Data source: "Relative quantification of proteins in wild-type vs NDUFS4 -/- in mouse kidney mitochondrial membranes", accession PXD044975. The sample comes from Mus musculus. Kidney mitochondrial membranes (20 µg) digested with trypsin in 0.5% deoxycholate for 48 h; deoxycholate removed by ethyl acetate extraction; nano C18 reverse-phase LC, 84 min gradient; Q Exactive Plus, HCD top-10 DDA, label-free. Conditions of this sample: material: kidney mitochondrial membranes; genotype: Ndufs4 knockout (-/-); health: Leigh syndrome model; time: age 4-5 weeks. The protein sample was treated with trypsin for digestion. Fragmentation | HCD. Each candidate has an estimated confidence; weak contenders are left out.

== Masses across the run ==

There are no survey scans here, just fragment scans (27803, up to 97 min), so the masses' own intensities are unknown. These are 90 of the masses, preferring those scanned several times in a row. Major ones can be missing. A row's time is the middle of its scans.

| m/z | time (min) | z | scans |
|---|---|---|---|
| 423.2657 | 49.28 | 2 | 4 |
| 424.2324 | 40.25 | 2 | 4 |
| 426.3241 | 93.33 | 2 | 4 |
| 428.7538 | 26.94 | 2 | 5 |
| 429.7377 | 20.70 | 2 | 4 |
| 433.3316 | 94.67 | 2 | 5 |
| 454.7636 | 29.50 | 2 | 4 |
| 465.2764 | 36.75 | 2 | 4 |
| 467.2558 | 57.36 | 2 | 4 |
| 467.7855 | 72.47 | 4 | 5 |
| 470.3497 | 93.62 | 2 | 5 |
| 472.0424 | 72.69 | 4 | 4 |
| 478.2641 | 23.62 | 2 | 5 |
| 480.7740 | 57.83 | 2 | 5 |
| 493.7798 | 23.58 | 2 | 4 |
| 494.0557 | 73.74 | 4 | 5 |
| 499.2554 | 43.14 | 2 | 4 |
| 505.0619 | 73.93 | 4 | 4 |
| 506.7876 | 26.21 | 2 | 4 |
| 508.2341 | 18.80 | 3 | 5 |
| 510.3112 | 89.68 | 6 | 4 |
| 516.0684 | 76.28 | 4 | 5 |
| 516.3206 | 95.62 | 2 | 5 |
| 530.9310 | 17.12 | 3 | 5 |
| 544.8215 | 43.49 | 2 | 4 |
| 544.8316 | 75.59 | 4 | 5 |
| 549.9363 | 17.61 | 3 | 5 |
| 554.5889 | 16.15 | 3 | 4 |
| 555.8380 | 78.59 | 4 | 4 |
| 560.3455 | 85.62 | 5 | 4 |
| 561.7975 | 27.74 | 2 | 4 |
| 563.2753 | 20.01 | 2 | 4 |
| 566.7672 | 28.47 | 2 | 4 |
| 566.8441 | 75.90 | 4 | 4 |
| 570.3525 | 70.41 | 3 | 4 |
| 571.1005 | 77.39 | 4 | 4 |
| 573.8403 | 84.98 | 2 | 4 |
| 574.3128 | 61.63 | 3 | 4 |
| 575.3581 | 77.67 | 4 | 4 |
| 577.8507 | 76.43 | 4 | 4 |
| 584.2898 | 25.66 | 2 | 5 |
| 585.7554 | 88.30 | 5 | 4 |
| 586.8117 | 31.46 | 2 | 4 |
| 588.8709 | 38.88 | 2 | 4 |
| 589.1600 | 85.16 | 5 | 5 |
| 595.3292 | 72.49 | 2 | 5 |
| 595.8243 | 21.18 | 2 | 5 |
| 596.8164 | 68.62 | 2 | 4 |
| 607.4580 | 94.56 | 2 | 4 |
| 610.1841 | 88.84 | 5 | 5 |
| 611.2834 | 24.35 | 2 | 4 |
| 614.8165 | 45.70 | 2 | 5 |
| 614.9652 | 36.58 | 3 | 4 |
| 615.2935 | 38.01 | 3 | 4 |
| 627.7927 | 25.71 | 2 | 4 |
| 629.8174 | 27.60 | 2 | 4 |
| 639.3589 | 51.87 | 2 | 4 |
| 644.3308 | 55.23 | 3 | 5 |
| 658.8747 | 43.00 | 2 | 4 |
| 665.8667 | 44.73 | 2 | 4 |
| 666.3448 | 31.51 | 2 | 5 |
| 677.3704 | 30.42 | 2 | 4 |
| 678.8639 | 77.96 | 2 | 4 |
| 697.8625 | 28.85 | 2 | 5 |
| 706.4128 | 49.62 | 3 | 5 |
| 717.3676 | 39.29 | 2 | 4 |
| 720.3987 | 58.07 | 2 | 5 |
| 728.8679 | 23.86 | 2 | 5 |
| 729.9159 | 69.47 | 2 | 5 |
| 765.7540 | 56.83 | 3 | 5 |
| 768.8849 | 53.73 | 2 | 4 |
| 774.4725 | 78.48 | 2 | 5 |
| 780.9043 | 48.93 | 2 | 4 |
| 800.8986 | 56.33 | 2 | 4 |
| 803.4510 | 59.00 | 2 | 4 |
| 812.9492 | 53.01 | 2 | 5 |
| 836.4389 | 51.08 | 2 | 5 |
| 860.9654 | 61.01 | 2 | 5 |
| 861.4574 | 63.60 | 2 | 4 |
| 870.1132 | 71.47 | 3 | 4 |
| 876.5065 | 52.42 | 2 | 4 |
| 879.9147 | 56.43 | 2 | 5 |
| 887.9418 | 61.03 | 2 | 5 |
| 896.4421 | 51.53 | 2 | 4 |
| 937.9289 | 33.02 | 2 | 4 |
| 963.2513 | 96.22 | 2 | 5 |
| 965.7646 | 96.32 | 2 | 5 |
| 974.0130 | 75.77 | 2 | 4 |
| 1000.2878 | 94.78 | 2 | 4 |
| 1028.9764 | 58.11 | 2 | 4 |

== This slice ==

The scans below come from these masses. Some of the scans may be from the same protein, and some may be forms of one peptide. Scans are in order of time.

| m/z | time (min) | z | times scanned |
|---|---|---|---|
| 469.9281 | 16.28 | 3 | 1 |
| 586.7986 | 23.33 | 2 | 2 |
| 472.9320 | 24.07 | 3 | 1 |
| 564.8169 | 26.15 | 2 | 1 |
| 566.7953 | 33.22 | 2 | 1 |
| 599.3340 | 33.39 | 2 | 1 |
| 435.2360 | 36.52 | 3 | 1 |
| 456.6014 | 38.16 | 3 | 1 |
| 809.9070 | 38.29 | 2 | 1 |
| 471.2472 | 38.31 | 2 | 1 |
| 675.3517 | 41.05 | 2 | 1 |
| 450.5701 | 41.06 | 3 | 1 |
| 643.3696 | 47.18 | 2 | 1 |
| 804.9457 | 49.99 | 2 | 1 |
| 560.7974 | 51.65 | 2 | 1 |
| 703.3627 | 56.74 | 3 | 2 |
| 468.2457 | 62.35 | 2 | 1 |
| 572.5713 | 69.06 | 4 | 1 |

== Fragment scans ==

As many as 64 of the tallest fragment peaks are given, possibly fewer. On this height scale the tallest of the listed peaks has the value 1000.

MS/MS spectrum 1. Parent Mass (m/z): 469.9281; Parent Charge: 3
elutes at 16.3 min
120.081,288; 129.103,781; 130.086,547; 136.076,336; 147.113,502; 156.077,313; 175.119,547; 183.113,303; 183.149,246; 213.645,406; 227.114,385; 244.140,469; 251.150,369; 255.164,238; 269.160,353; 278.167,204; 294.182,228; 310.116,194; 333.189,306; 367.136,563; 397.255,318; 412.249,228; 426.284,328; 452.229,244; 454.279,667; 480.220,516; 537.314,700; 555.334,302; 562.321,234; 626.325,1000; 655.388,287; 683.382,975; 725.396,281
Assignments:
147.113: y1+
397.255: y3+
626.325: y6+
725.396: y7+
244.140: b2+
454.279: b4+
278.167: b5++
683.382: b6+
129.103: y1-H2O+
130.086: y1-NH3+
227.114: b2-NH3+
537.314: b5-H2O+
269.160: b5-H2O++
333.189: b6-H2O++
426.284: a4+
655.388: a6+
251.150: int. HI
310.116: int. GDH
367.136: int. GGDH
Call: SRPLTQVGGDHIK
Confidence: confident, 99%
From: Filamin-B (Flnb, Q80X90)

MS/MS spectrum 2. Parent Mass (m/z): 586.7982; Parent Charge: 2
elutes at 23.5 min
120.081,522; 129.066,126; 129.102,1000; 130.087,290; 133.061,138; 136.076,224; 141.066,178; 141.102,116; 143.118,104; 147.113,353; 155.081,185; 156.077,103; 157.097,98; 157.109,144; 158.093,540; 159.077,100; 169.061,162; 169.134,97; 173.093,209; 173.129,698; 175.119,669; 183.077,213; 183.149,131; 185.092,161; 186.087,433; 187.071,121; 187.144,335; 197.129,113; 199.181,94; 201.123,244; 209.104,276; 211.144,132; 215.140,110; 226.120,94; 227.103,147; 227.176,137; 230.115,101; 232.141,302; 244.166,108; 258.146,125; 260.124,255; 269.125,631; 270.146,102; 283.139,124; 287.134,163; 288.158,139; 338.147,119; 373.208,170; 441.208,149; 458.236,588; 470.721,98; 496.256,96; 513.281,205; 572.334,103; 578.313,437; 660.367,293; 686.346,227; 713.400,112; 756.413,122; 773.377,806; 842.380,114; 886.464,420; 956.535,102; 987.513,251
Assignments:
175.119: y1+
232.141: y2+
458.236: y4+
686.346: y6+
773.377: y7+
886.464: y8+
987.513: y9+
186.087: b2+
287.134: b3+
157.109: y1-H2O+
441.208: y4-NH3+
169.061: b2-NH3+
269.125: b3-H2O+
158.093: a2+
373.208: int. ATLS
Call: NATLSVEPEGR
Confidence: confident, 99%
From: Acyl-coenzyme A thioesterase 2, mitochondrial (Acot2, Q9QYR9)

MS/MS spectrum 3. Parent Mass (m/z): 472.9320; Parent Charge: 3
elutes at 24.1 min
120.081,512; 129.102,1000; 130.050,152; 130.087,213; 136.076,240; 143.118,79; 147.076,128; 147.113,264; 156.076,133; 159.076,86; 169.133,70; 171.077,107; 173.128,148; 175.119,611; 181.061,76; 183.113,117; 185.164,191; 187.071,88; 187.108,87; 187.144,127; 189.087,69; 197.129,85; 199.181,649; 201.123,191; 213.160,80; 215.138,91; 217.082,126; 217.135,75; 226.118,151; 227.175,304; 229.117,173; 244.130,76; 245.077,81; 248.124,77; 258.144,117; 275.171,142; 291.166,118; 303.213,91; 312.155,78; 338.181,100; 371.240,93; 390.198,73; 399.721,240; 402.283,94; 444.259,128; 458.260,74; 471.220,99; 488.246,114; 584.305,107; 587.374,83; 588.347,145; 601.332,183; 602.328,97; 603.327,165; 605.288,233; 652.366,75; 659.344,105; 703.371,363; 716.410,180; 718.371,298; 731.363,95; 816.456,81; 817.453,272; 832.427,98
Assignments:
175.119: y1+
303.213: y2+
402.283: y3+
588.347: y5+
703.371: y6+
816.456: y7+
488.246: b5+
601.332: b6+
399.721: y7-H2O++
471.220: b5-NH3+
584.305: b6-NH3+
Call: KSTGNLLDDAVKR
Confidence: confident, 99%
From: Growth arrest-specific protein 2 (Gas2, P11862)

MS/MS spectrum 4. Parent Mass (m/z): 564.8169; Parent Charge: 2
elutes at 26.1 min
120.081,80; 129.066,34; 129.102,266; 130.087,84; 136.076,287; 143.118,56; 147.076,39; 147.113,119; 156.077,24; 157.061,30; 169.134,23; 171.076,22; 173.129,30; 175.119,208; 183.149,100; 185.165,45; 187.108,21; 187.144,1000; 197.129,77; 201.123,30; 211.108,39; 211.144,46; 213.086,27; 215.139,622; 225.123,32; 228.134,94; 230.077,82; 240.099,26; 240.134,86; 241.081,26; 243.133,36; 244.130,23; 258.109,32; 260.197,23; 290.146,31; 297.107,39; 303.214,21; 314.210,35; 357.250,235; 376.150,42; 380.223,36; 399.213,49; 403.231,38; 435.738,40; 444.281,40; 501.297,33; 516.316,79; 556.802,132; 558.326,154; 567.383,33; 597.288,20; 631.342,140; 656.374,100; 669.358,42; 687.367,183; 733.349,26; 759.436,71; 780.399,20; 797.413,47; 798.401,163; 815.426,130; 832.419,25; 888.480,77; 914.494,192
Assignments:
147.113: y1+
260.197: y2+
357.250: y3+
444.281: y4+
558.326: y6+
687.367: y7+
815.426: y8+
914.494: y9+
215.139: b2+
314.210: b3+
129.102: y1-H2O+
130.087: y1-NH3+
669.358: y7-H2O+
797.413: y8-H2O+
798.401: y8-NH3+
399.213: y8-H2O++
197.129: b2-H2O+
187.144: a2+
183.149: int. PI-CO
211.144: int. PI
228.134: int. VQ
240.099: int. QE-H2O
258.109: int. QE
Call: TLVQEGGSPIK
Confidence: confident, 99%
From: Succinyl-CoA:3-ketoacid coenzyme A transferase 1, mitochondrial (Oxct1, Q9D0K2)

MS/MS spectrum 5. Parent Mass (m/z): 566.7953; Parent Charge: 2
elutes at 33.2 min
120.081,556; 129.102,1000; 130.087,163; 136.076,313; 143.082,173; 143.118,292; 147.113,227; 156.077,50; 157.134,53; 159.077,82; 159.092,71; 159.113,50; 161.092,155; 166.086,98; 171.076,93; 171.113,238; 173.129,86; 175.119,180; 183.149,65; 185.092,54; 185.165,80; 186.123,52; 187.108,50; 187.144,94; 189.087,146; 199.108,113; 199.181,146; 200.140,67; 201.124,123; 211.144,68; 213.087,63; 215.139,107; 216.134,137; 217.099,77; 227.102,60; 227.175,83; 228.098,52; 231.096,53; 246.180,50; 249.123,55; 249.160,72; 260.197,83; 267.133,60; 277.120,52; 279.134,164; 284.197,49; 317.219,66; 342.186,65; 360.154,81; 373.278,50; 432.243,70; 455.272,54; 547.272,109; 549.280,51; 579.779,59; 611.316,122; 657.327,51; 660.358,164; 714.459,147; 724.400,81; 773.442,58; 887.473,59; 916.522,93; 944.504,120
Assignments:
147.113: y1+
246.180: y2+
317.219: y3+
432.243: y4+
547.272: y5+
660.358: y6+
773.442: y7+
887.473: y8+
944.504: y9+
189.087: b2+
360.154: b4+
129.102: y1-H2O+
130.087: y1-NH3+
171.076: b2-H2O+
228.098: b3-H2O+
161.092: a2+
Call: STGNLLDDAVK
Confidence: confident, 99%
From: Growth arrest-specific protein 2 (Gas2, P11862)

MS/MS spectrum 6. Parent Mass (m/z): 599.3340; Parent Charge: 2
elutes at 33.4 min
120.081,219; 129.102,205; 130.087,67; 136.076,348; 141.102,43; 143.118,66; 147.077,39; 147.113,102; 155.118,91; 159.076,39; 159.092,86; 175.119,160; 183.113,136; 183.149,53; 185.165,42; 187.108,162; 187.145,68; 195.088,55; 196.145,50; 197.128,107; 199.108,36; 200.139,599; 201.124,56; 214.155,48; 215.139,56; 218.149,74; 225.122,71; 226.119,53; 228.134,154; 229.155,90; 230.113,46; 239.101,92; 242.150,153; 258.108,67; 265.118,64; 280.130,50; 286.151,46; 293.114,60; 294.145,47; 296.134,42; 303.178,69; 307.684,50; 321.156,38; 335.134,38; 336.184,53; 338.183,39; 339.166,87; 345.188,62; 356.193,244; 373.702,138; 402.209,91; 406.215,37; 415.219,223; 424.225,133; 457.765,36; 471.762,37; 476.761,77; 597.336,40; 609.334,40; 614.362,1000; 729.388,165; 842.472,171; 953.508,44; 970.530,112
Assignments:
147.113: y1+
729.388: y6+
842.472: y7+
970.530: y8+
228.134: b2+
356.193: b3+
597.336: b5+
129.102: y1-H2O+
130.087: y1-NH3+
953.508: y8-NH3+
476.761: y8-H2O++
338.183: b3-H2O+
339.166: b3-NH3+
200.139: a2+
Call: NLQIQKDNPK
Confidence: confident, 99%
From: CDGSH iron-sulfur domain-containing protein 1 (Cisd1, Q91WS0)

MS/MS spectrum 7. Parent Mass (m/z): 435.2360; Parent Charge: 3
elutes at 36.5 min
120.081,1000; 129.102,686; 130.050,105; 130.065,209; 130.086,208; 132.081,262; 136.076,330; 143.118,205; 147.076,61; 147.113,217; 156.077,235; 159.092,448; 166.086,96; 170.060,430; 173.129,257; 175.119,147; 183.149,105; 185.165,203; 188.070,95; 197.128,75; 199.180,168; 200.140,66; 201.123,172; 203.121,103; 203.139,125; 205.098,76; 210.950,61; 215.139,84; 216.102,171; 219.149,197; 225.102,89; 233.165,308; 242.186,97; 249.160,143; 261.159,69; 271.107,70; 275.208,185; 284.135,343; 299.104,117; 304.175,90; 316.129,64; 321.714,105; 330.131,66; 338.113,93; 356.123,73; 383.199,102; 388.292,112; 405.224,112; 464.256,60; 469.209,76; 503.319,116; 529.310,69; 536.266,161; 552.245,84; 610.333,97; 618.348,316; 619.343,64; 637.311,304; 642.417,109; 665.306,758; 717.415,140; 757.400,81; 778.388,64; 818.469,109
Assignments:
147.113: y1+
275.208: y2+
388.292: y3+
503.319: y4+
618.348: y5+
717.415: y6+
818.469: y7+
316.129: b2+
129.102: y1-H2O+
130.086: y1-NH3+
159.092: immonium W
Call: WEGLTVDDIKK
Confidence: confident, 99%
From: Succinyl-CoA:3-ketoacid coenzyme A transferase 1, mitochondrial (Oxct1, Q9D0K2)

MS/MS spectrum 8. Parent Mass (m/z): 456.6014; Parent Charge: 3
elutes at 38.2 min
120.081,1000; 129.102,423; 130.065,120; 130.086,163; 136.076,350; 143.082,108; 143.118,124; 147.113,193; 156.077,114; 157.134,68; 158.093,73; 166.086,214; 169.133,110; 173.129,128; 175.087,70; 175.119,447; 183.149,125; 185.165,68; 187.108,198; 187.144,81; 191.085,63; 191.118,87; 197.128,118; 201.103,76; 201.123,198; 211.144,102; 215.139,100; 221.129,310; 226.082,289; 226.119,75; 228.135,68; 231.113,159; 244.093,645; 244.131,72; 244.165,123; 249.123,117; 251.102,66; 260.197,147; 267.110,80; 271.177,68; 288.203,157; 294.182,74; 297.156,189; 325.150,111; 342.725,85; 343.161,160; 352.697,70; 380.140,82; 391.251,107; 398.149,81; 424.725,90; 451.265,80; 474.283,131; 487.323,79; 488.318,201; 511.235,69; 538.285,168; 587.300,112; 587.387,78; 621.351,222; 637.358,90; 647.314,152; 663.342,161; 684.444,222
Assignments:
175.119: y1+
288.203: y2+
488.318: y4+
587.387: y5+
684.444: y6+
342.725: y6++
391.251: y7++
244.131: b2+
587.300: b5+
158.093: y1-NH3+
271.177: y2-NH3+
226.119: b2-H2O+
Call: KDETIPPVSLLR
Confidence: confident, 99%
From: Acyl-coenzyme A thioesterase 2, mitochondrial (Acot2, Q9QYR9)

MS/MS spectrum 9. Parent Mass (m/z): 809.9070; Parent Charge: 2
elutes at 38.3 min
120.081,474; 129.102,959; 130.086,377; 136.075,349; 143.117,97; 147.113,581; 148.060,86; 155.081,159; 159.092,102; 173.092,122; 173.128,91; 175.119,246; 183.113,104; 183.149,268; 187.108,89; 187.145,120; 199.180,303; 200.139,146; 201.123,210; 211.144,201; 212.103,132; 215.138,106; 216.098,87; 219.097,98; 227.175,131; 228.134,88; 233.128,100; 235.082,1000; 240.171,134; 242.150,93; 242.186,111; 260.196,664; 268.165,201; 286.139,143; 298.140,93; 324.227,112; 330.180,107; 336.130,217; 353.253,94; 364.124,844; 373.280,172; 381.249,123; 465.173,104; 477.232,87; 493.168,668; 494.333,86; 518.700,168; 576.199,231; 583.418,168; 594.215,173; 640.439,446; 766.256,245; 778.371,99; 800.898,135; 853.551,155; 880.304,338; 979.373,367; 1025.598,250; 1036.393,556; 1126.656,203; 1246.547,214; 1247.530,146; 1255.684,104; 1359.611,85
Assignments:
147.113: y1+
260.196: y2+
373.280: y3+
583.418: y5+
640.439: y6+
853.551: y8+
1025.598: y10+
1255.684: y12+
235.082: b2+
364.124: b3+
493.168: b4+
594.215: b5+
766.256: b7+
880.304: b8+
979.373: b9+
1036.393: b10+
518.700: b10++
1359.611: b13+
129.102: y1-H2O+
130.086: y1-NH3+
242.186: y2-H2O+
576.199: b5-H2O+
336.130: a3+
465.173: a4+
800.898: parent-H2O++
155.081: int. GP
183.149: int. PL-CO
199.180: int. LI-CO
211.144: int. PL
227.175: int. LI
268.165: int. GPL
324.227: int. PLI
381.249: int. GPLI
Call: HN(-17.03)EETGDNVGPLIIK
Confidence: likely, 75%
From: CDGSH iron-sulfur domain-containing protein 1 (Cisd1, Q91WS0), if the peptide is right

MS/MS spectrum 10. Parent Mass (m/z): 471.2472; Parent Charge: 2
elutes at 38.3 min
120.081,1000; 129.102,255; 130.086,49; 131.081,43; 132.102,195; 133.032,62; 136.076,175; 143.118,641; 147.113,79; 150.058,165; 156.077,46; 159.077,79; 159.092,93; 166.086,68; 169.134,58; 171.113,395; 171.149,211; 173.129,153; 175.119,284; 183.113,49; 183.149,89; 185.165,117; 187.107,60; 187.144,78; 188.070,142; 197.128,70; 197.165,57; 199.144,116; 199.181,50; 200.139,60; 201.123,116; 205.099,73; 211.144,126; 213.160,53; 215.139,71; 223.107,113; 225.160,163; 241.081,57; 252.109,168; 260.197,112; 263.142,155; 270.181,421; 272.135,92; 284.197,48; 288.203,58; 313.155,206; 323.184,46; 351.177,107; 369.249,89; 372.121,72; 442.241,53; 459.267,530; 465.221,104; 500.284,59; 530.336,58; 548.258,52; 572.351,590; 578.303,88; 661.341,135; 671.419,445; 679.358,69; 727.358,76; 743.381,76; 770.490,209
Assignments:
132.102: y1+
263.142: y2+
252.109: b3+
351.177: b4+
465.221: b5+
578.303: b6+
679.358: b7+
459.267: y4-H2O+
661.341: b7-H2O+
323.184: a4+
Call: GGHVNLTML
Confidence: confident, 99%
From: Succinyl-CoA:3-ketoacid coenzyme A transferase 1, mitochondrial (Oxct1, Q9D0K2)

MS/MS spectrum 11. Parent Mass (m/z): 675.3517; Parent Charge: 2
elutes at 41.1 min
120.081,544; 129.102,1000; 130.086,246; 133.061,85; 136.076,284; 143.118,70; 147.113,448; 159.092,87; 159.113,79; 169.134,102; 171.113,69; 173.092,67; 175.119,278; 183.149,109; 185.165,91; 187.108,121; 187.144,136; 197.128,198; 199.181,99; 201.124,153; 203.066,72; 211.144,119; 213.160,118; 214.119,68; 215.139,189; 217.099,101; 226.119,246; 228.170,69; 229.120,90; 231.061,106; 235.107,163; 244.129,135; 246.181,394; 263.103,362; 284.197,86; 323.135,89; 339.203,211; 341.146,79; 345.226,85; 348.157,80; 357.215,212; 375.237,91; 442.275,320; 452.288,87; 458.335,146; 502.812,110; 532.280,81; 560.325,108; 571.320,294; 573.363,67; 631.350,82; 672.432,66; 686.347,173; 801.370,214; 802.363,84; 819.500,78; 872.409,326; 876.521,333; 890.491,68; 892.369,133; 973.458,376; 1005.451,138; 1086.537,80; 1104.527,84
Assignments:
147.113: y1+
246.181: y2+
458.335: y4+
573.363: y5+
672.432: y6+
819.500: y7+
876.521: y8+
502.812: y9++
560.325: y10++
231.061: b2+
892.369: b8+
1005.451: b9+
1104.527: b10+
129.102: y1-H2O+
130.086: y1-NH3+
228.170: y2-H2O+
203.066: a2+
120.081: immonium F
Call: DDDKGFVDLVVK
Confidence: confident, 99%
From: NADH-cytochrome b5 reductase 3 (Cyb5r3, Q9DCN2)

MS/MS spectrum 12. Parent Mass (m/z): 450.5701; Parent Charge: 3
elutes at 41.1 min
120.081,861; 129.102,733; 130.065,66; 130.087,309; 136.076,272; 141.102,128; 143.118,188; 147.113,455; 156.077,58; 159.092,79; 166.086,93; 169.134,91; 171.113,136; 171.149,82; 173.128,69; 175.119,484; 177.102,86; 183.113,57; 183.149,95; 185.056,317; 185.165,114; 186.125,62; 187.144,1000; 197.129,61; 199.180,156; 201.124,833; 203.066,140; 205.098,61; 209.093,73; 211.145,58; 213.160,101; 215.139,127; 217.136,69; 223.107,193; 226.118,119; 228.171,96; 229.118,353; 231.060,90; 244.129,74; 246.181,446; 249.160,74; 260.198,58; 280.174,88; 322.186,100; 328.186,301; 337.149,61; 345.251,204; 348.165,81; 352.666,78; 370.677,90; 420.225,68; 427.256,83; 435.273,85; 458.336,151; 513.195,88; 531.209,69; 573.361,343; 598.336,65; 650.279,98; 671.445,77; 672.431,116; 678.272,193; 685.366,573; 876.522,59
Same neutral mass as scan 11, in a different charge state and at about the same time. The peaks in common include scan 11's b2+, y1+, y2+, y4+, y5+, y6+ and y8+.
Assignments:
147.113: y1+
246.181: y2+
345.251: y3+
173.128: y3++
458.336: y4+
573.361: y5+
672.431: y6+
876.522: y8+
231.060: b2+
531.209: b5+
678.272: b6+
129.102: y1-H2O+
130.087: y1-NH3+
228.171: y2-H2O+
513.195: b5-H2O+
203.066: a2+
650.279: a6+
328.186: int. VDL
427.256: int. VDLV
120.081: immonium F
Call: DDDKGFVDLVVK
Confidence: confident, 99%
From: NADH-cytochrome b5 reductase 3 (Cyb5r3, Q9DCN2)

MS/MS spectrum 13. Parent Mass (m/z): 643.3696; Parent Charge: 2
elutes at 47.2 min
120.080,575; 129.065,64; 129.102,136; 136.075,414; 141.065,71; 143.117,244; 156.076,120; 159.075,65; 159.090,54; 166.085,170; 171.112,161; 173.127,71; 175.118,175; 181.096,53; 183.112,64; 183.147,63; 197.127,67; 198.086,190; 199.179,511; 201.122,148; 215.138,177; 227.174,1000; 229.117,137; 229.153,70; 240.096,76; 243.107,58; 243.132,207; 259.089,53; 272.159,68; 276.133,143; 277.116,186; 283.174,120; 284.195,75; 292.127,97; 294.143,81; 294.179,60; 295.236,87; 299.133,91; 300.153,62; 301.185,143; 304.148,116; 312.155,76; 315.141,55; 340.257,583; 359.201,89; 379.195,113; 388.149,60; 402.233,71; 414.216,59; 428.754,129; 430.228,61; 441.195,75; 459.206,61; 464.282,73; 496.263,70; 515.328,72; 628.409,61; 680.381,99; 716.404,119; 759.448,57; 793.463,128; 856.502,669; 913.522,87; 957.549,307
Assignments:
175.118: y1+
515.328: y4+
628.409: y5+
759.448: y6+
856.502: y7+
428.754: y7++
957.549: y8+
159.075: b2+
430.228: b5+
141.065: b2-H2O+
198.086: b3-H2O+
402.233: a5+
Call: GTGITPMLQVIR
Confidence: confident, 99%
From: NADH-cytochrome b5 reductase 3 (Cyb5r3, Q9DCN2)

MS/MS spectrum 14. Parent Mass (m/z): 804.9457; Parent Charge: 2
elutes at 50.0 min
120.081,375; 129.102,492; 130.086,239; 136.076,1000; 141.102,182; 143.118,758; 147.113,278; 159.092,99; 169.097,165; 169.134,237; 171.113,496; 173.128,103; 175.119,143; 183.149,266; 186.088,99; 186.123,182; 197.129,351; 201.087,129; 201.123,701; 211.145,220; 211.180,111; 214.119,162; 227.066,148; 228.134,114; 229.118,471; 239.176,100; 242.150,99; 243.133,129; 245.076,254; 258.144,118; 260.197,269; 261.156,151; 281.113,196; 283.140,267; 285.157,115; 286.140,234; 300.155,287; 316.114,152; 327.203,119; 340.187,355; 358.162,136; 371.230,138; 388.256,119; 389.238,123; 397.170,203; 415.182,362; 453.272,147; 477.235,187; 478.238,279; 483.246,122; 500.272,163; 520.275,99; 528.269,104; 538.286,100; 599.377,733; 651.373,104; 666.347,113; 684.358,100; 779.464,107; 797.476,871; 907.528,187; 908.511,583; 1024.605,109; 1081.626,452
Assignments:
147.113: y1+
260.197: y2+
389.238: y3+
599.377: y5+
797.476: y7+
1024.605: y9+
1081.626: y10+
171.113: b2+
300.155: b3+
415.182: b4+
528.269: b5+
684.358: b7+
129.102: y1-H2O+
130.086: y1-NH3+
371.230: y3-H2O+
779.464: y7-H2O+
907.528: y8-H2O+
908.511: y8-NH3+
397.170: b4-H2O+
666.347: b7-H2O+
143.118: a2+
500.272: a5+
183.149: int. PL-CO
201.123: int. DL-CO
211.145: int. PL
227.066: int. ED-H2O
228.134: int. VQ
229.118: int. DL
243.133: int. LE
245.076: int. ED
285.157: int. GVQ
286.140: int. DLG
340.187: int. PLE
358.162: int. LED
453.272: int. PLEL
538.286: int. PTPLE
651.373: int. PTPLEL
Call: GLEDLGVQPTPLELK
Confidence: confident, 99%
From: NADH dehydrogenase [ubiquinone] 1 alpha subcomplex subunit 9, mitochondrial (Ndufa9, Q9DC69)

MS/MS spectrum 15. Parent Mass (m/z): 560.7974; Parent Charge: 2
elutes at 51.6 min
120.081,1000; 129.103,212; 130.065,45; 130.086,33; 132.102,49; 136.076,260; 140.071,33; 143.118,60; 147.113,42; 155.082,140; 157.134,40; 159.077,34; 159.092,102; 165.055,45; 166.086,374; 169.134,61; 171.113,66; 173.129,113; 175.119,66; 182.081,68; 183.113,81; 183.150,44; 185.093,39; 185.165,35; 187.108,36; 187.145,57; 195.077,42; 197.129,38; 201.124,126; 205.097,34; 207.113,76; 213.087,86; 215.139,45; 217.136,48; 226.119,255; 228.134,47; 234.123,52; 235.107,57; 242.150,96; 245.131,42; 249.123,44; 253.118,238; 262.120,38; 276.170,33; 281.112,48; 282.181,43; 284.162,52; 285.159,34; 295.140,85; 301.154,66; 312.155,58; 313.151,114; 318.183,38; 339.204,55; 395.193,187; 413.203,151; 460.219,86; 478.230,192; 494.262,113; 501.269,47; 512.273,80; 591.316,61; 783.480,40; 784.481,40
Assignments:
166.086: y1+
253.118: y2+
478.230: y5+
591.316: y6+
235.107: y2-H2O+
460.219: y5-H2O+
213.087: b2-H2O+
312.155: b3-H2O+
413.203: b4-H2O+
512.273: b5-H2O+
226.119: int. PGA
313.151: int. PGAS
339.204: int. LPGA
120.081: immonium F
Call: ETVTVLPGASF
Confidence: probable, 85%
From: Succinyl-CoA:3-ketoacid coenzyme A transferase 1, mitochondrial (Oxct1, Q9D0K2)

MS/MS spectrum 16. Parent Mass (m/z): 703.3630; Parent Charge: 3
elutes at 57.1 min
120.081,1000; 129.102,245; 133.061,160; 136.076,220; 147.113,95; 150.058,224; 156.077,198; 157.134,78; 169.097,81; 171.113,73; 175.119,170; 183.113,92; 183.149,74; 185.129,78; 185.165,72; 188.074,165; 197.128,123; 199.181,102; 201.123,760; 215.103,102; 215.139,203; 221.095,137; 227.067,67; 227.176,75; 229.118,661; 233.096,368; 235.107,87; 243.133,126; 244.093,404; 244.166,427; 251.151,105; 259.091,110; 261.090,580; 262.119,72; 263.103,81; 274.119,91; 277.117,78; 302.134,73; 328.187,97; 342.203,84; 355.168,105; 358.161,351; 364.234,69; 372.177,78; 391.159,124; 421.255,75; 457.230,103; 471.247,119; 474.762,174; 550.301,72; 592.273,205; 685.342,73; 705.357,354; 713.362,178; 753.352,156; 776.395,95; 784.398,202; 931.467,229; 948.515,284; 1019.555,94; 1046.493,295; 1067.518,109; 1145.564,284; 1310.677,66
Assignments:
147.113: y1+
244.166: y2+
948.515: y8+
474.762: y8++
1019.555: y9+
1310.677: y12+
229.118: b2+
358.161: b3+
471.247: b4+
685.342: b6+
129.102: y1-H2O+
201.123: a2+
328.187: int. IVD
342.203: int. EIV
364.234: int. IHI
372.177: int. EEI
457.230: int. EIVD
592.273: int. PEDIH
705.357: int. PEDIHI
120.081: immonium F
Call: VEEIVDIGSFAPEDIHIPK
Confidence: probable, 90%
From: Succinyl-CoA:3-ketoacid coenzyme A transferase 1, mitochondrial (Oxct1, Q9D0K2)

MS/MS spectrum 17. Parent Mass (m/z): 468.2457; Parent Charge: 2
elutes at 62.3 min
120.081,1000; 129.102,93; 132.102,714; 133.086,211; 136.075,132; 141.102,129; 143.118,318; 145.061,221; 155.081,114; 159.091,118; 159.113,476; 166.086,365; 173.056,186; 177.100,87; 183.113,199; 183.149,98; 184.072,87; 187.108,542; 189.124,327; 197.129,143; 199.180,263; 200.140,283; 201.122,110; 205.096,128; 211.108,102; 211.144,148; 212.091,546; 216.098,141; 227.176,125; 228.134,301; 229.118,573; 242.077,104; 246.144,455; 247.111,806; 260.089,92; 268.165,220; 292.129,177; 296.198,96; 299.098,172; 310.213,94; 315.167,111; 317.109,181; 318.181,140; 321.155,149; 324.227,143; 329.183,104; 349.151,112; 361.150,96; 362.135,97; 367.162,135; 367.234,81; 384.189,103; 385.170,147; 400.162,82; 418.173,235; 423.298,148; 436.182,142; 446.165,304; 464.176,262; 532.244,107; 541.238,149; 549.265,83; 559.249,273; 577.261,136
Assignments:
132.102: y1+
246.144: y2+
173.056: b2+
260.089: b3+
317.109: b4+
464.176: b5+
577.261: b6+
228.134: y2-H2O+
229.118: y2-NH3+
242.077: b3-H2O+
299.098: b4-H2O+
446.165: b5-H2O+
559.249: b6-H2O+
145.061: a2+
436.182: a5+
549.265: a6+
292.129: int. SGF
318.181: int. GFL
349.151: int. GSGF
120.081: immonium F
Call: DGSGFLINL
Confidence: confident, 99%
From: Elongation factor 2 (Eef2, P58252)

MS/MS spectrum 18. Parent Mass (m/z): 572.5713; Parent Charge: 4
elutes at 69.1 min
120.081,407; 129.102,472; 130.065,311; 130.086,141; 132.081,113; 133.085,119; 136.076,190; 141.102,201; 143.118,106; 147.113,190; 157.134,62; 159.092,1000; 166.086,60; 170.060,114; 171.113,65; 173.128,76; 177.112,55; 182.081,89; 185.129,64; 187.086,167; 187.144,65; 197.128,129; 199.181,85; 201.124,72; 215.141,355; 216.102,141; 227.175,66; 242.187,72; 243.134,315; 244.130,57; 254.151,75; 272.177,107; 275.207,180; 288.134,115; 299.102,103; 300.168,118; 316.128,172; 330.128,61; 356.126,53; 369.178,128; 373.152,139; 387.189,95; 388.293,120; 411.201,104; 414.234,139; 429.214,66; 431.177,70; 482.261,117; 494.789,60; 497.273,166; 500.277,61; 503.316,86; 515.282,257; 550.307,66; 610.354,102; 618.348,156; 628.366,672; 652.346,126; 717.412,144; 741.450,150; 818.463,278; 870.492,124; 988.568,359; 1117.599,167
Assignments:
147.113: y1+
275.207: y2+
388.293: y3+
503.316: y4+
618.348: y5+
717.412: y6+
818.463: y7+
988.568: y9+
494.789: y9++
1117.599: y10+
652.346: y11++
244.130: b2+
414.234: b4+
515.282: b5+
628.366: b6+
741.450: b7+
870.492: b8+
129.102: y1-H2O+
130.086: y1-NH3+
550.307: y10-H2O++
497.273: b5-H2O+
610.354: b6-H2O+
143.118: int. GL-CO
171.113: int. GL
173.128: int. TV-CO
187.144: int. LT-CO
197.128: int. LT-H2O
199.181: int. LI-CO
201.124: int. TV
215.141: int. LT
227.175: int. LI
242.187: int. IK
243.134: int. IE
272.177: int. LW-CO
288.134: int. WE-CO
300.168: int. LW
316.128: int. WE
330.128: int. VDD
373.152: int. WEG
387.189: int. N(+0.98)GLT
411.201: int. ELW-H2O
429.214: int. ELW
431.177: int. TVDD
159.092: immonium W
Call: KN(+0.98)GLTLIELWEGLTVDDIKK isolated at M+1
Confidence: probable, 90%
From: Succinyl-CoA:3-ketoacid coenzyme A transferase 1, mitochondrial (Oxct1, Q9D0K2)

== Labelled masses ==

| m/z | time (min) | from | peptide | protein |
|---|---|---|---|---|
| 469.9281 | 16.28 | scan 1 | SRPLTQVGGDHIK | Flnb |
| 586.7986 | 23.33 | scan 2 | NATLSVEPEGR | Acot2 |
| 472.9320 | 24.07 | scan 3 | KSTGNLLDDAVKR | Gas2 |
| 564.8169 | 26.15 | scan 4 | TLVQEGGSPIK | Oxct1 |
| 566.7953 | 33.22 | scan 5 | STGNLLDDAVK | Gas2 |
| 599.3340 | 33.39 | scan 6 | NLQIQKDNPK | Cisd1 |
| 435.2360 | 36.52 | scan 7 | WEGLTVDDIKK | Oxct1 |
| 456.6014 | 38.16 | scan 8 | KDETIPPVSLLR | Acot2 |
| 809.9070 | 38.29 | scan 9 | HN(-17.03)EETGDNVGPLIIK (uncertain) | Cisd1, if the peptide is right |
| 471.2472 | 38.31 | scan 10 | GGHVNLTML | Oxct1 |
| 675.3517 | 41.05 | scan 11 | DDDKGFVDLVVK | Cyb5r3 |
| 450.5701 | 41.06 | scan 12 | DDDKGFVDLVVK | Cyb5r3 |
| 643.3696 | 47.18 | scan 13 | GTGITPMLQVIR | Cyb5r3 |
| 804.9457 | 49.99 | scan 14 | GLEDLGVQPTPLELK | Ndufa9 |
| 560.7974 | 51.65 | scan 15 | ETVTVLPGASF | Oxct1 |
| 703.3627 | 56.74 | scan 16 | VEEIVDIGSFAPEDIHIPK | Oxct1 |
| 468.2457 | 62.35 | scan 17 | DGSGFLINL | Eef2 |
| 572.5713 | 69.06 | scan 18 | KN(+0.98)GLTLIELWEGLTVDDIKK isolated at M+1 | Oxct1 |

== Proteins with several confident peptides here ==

- Scans 2 and 8: 2 peptides of Acyl-coenzyme A thioesterase 2, mitochondrial (Acot2, Q9QYR9). These scans cover residues 43-53 and 309-320 of its 453 residues.
- Scans 3 and 5: 2 peptides of Growth arrest-specific protein 2 (Gas2, P11862). These scans cover residues 197-209 of its 314 residues.
- Scans 4, 7, 10, 15, 16 and 18: 6 peptides of Succinyl-CoA:3-ketoacid coenzyme A transferase 1, mitochondrial (Oxct1, Q9D0K2). These scans cover residues 163-173, 245-263, 369-379, 391-399 and 481-500 of its 520 residues.
- Scans 11, 12 and 13: 2 peptides of NADH-cytochrome b5 reductase 3 (Cyb5r3, Q9DCN2). These scans cover residues 100-111 and 181-192 of its 301 residues.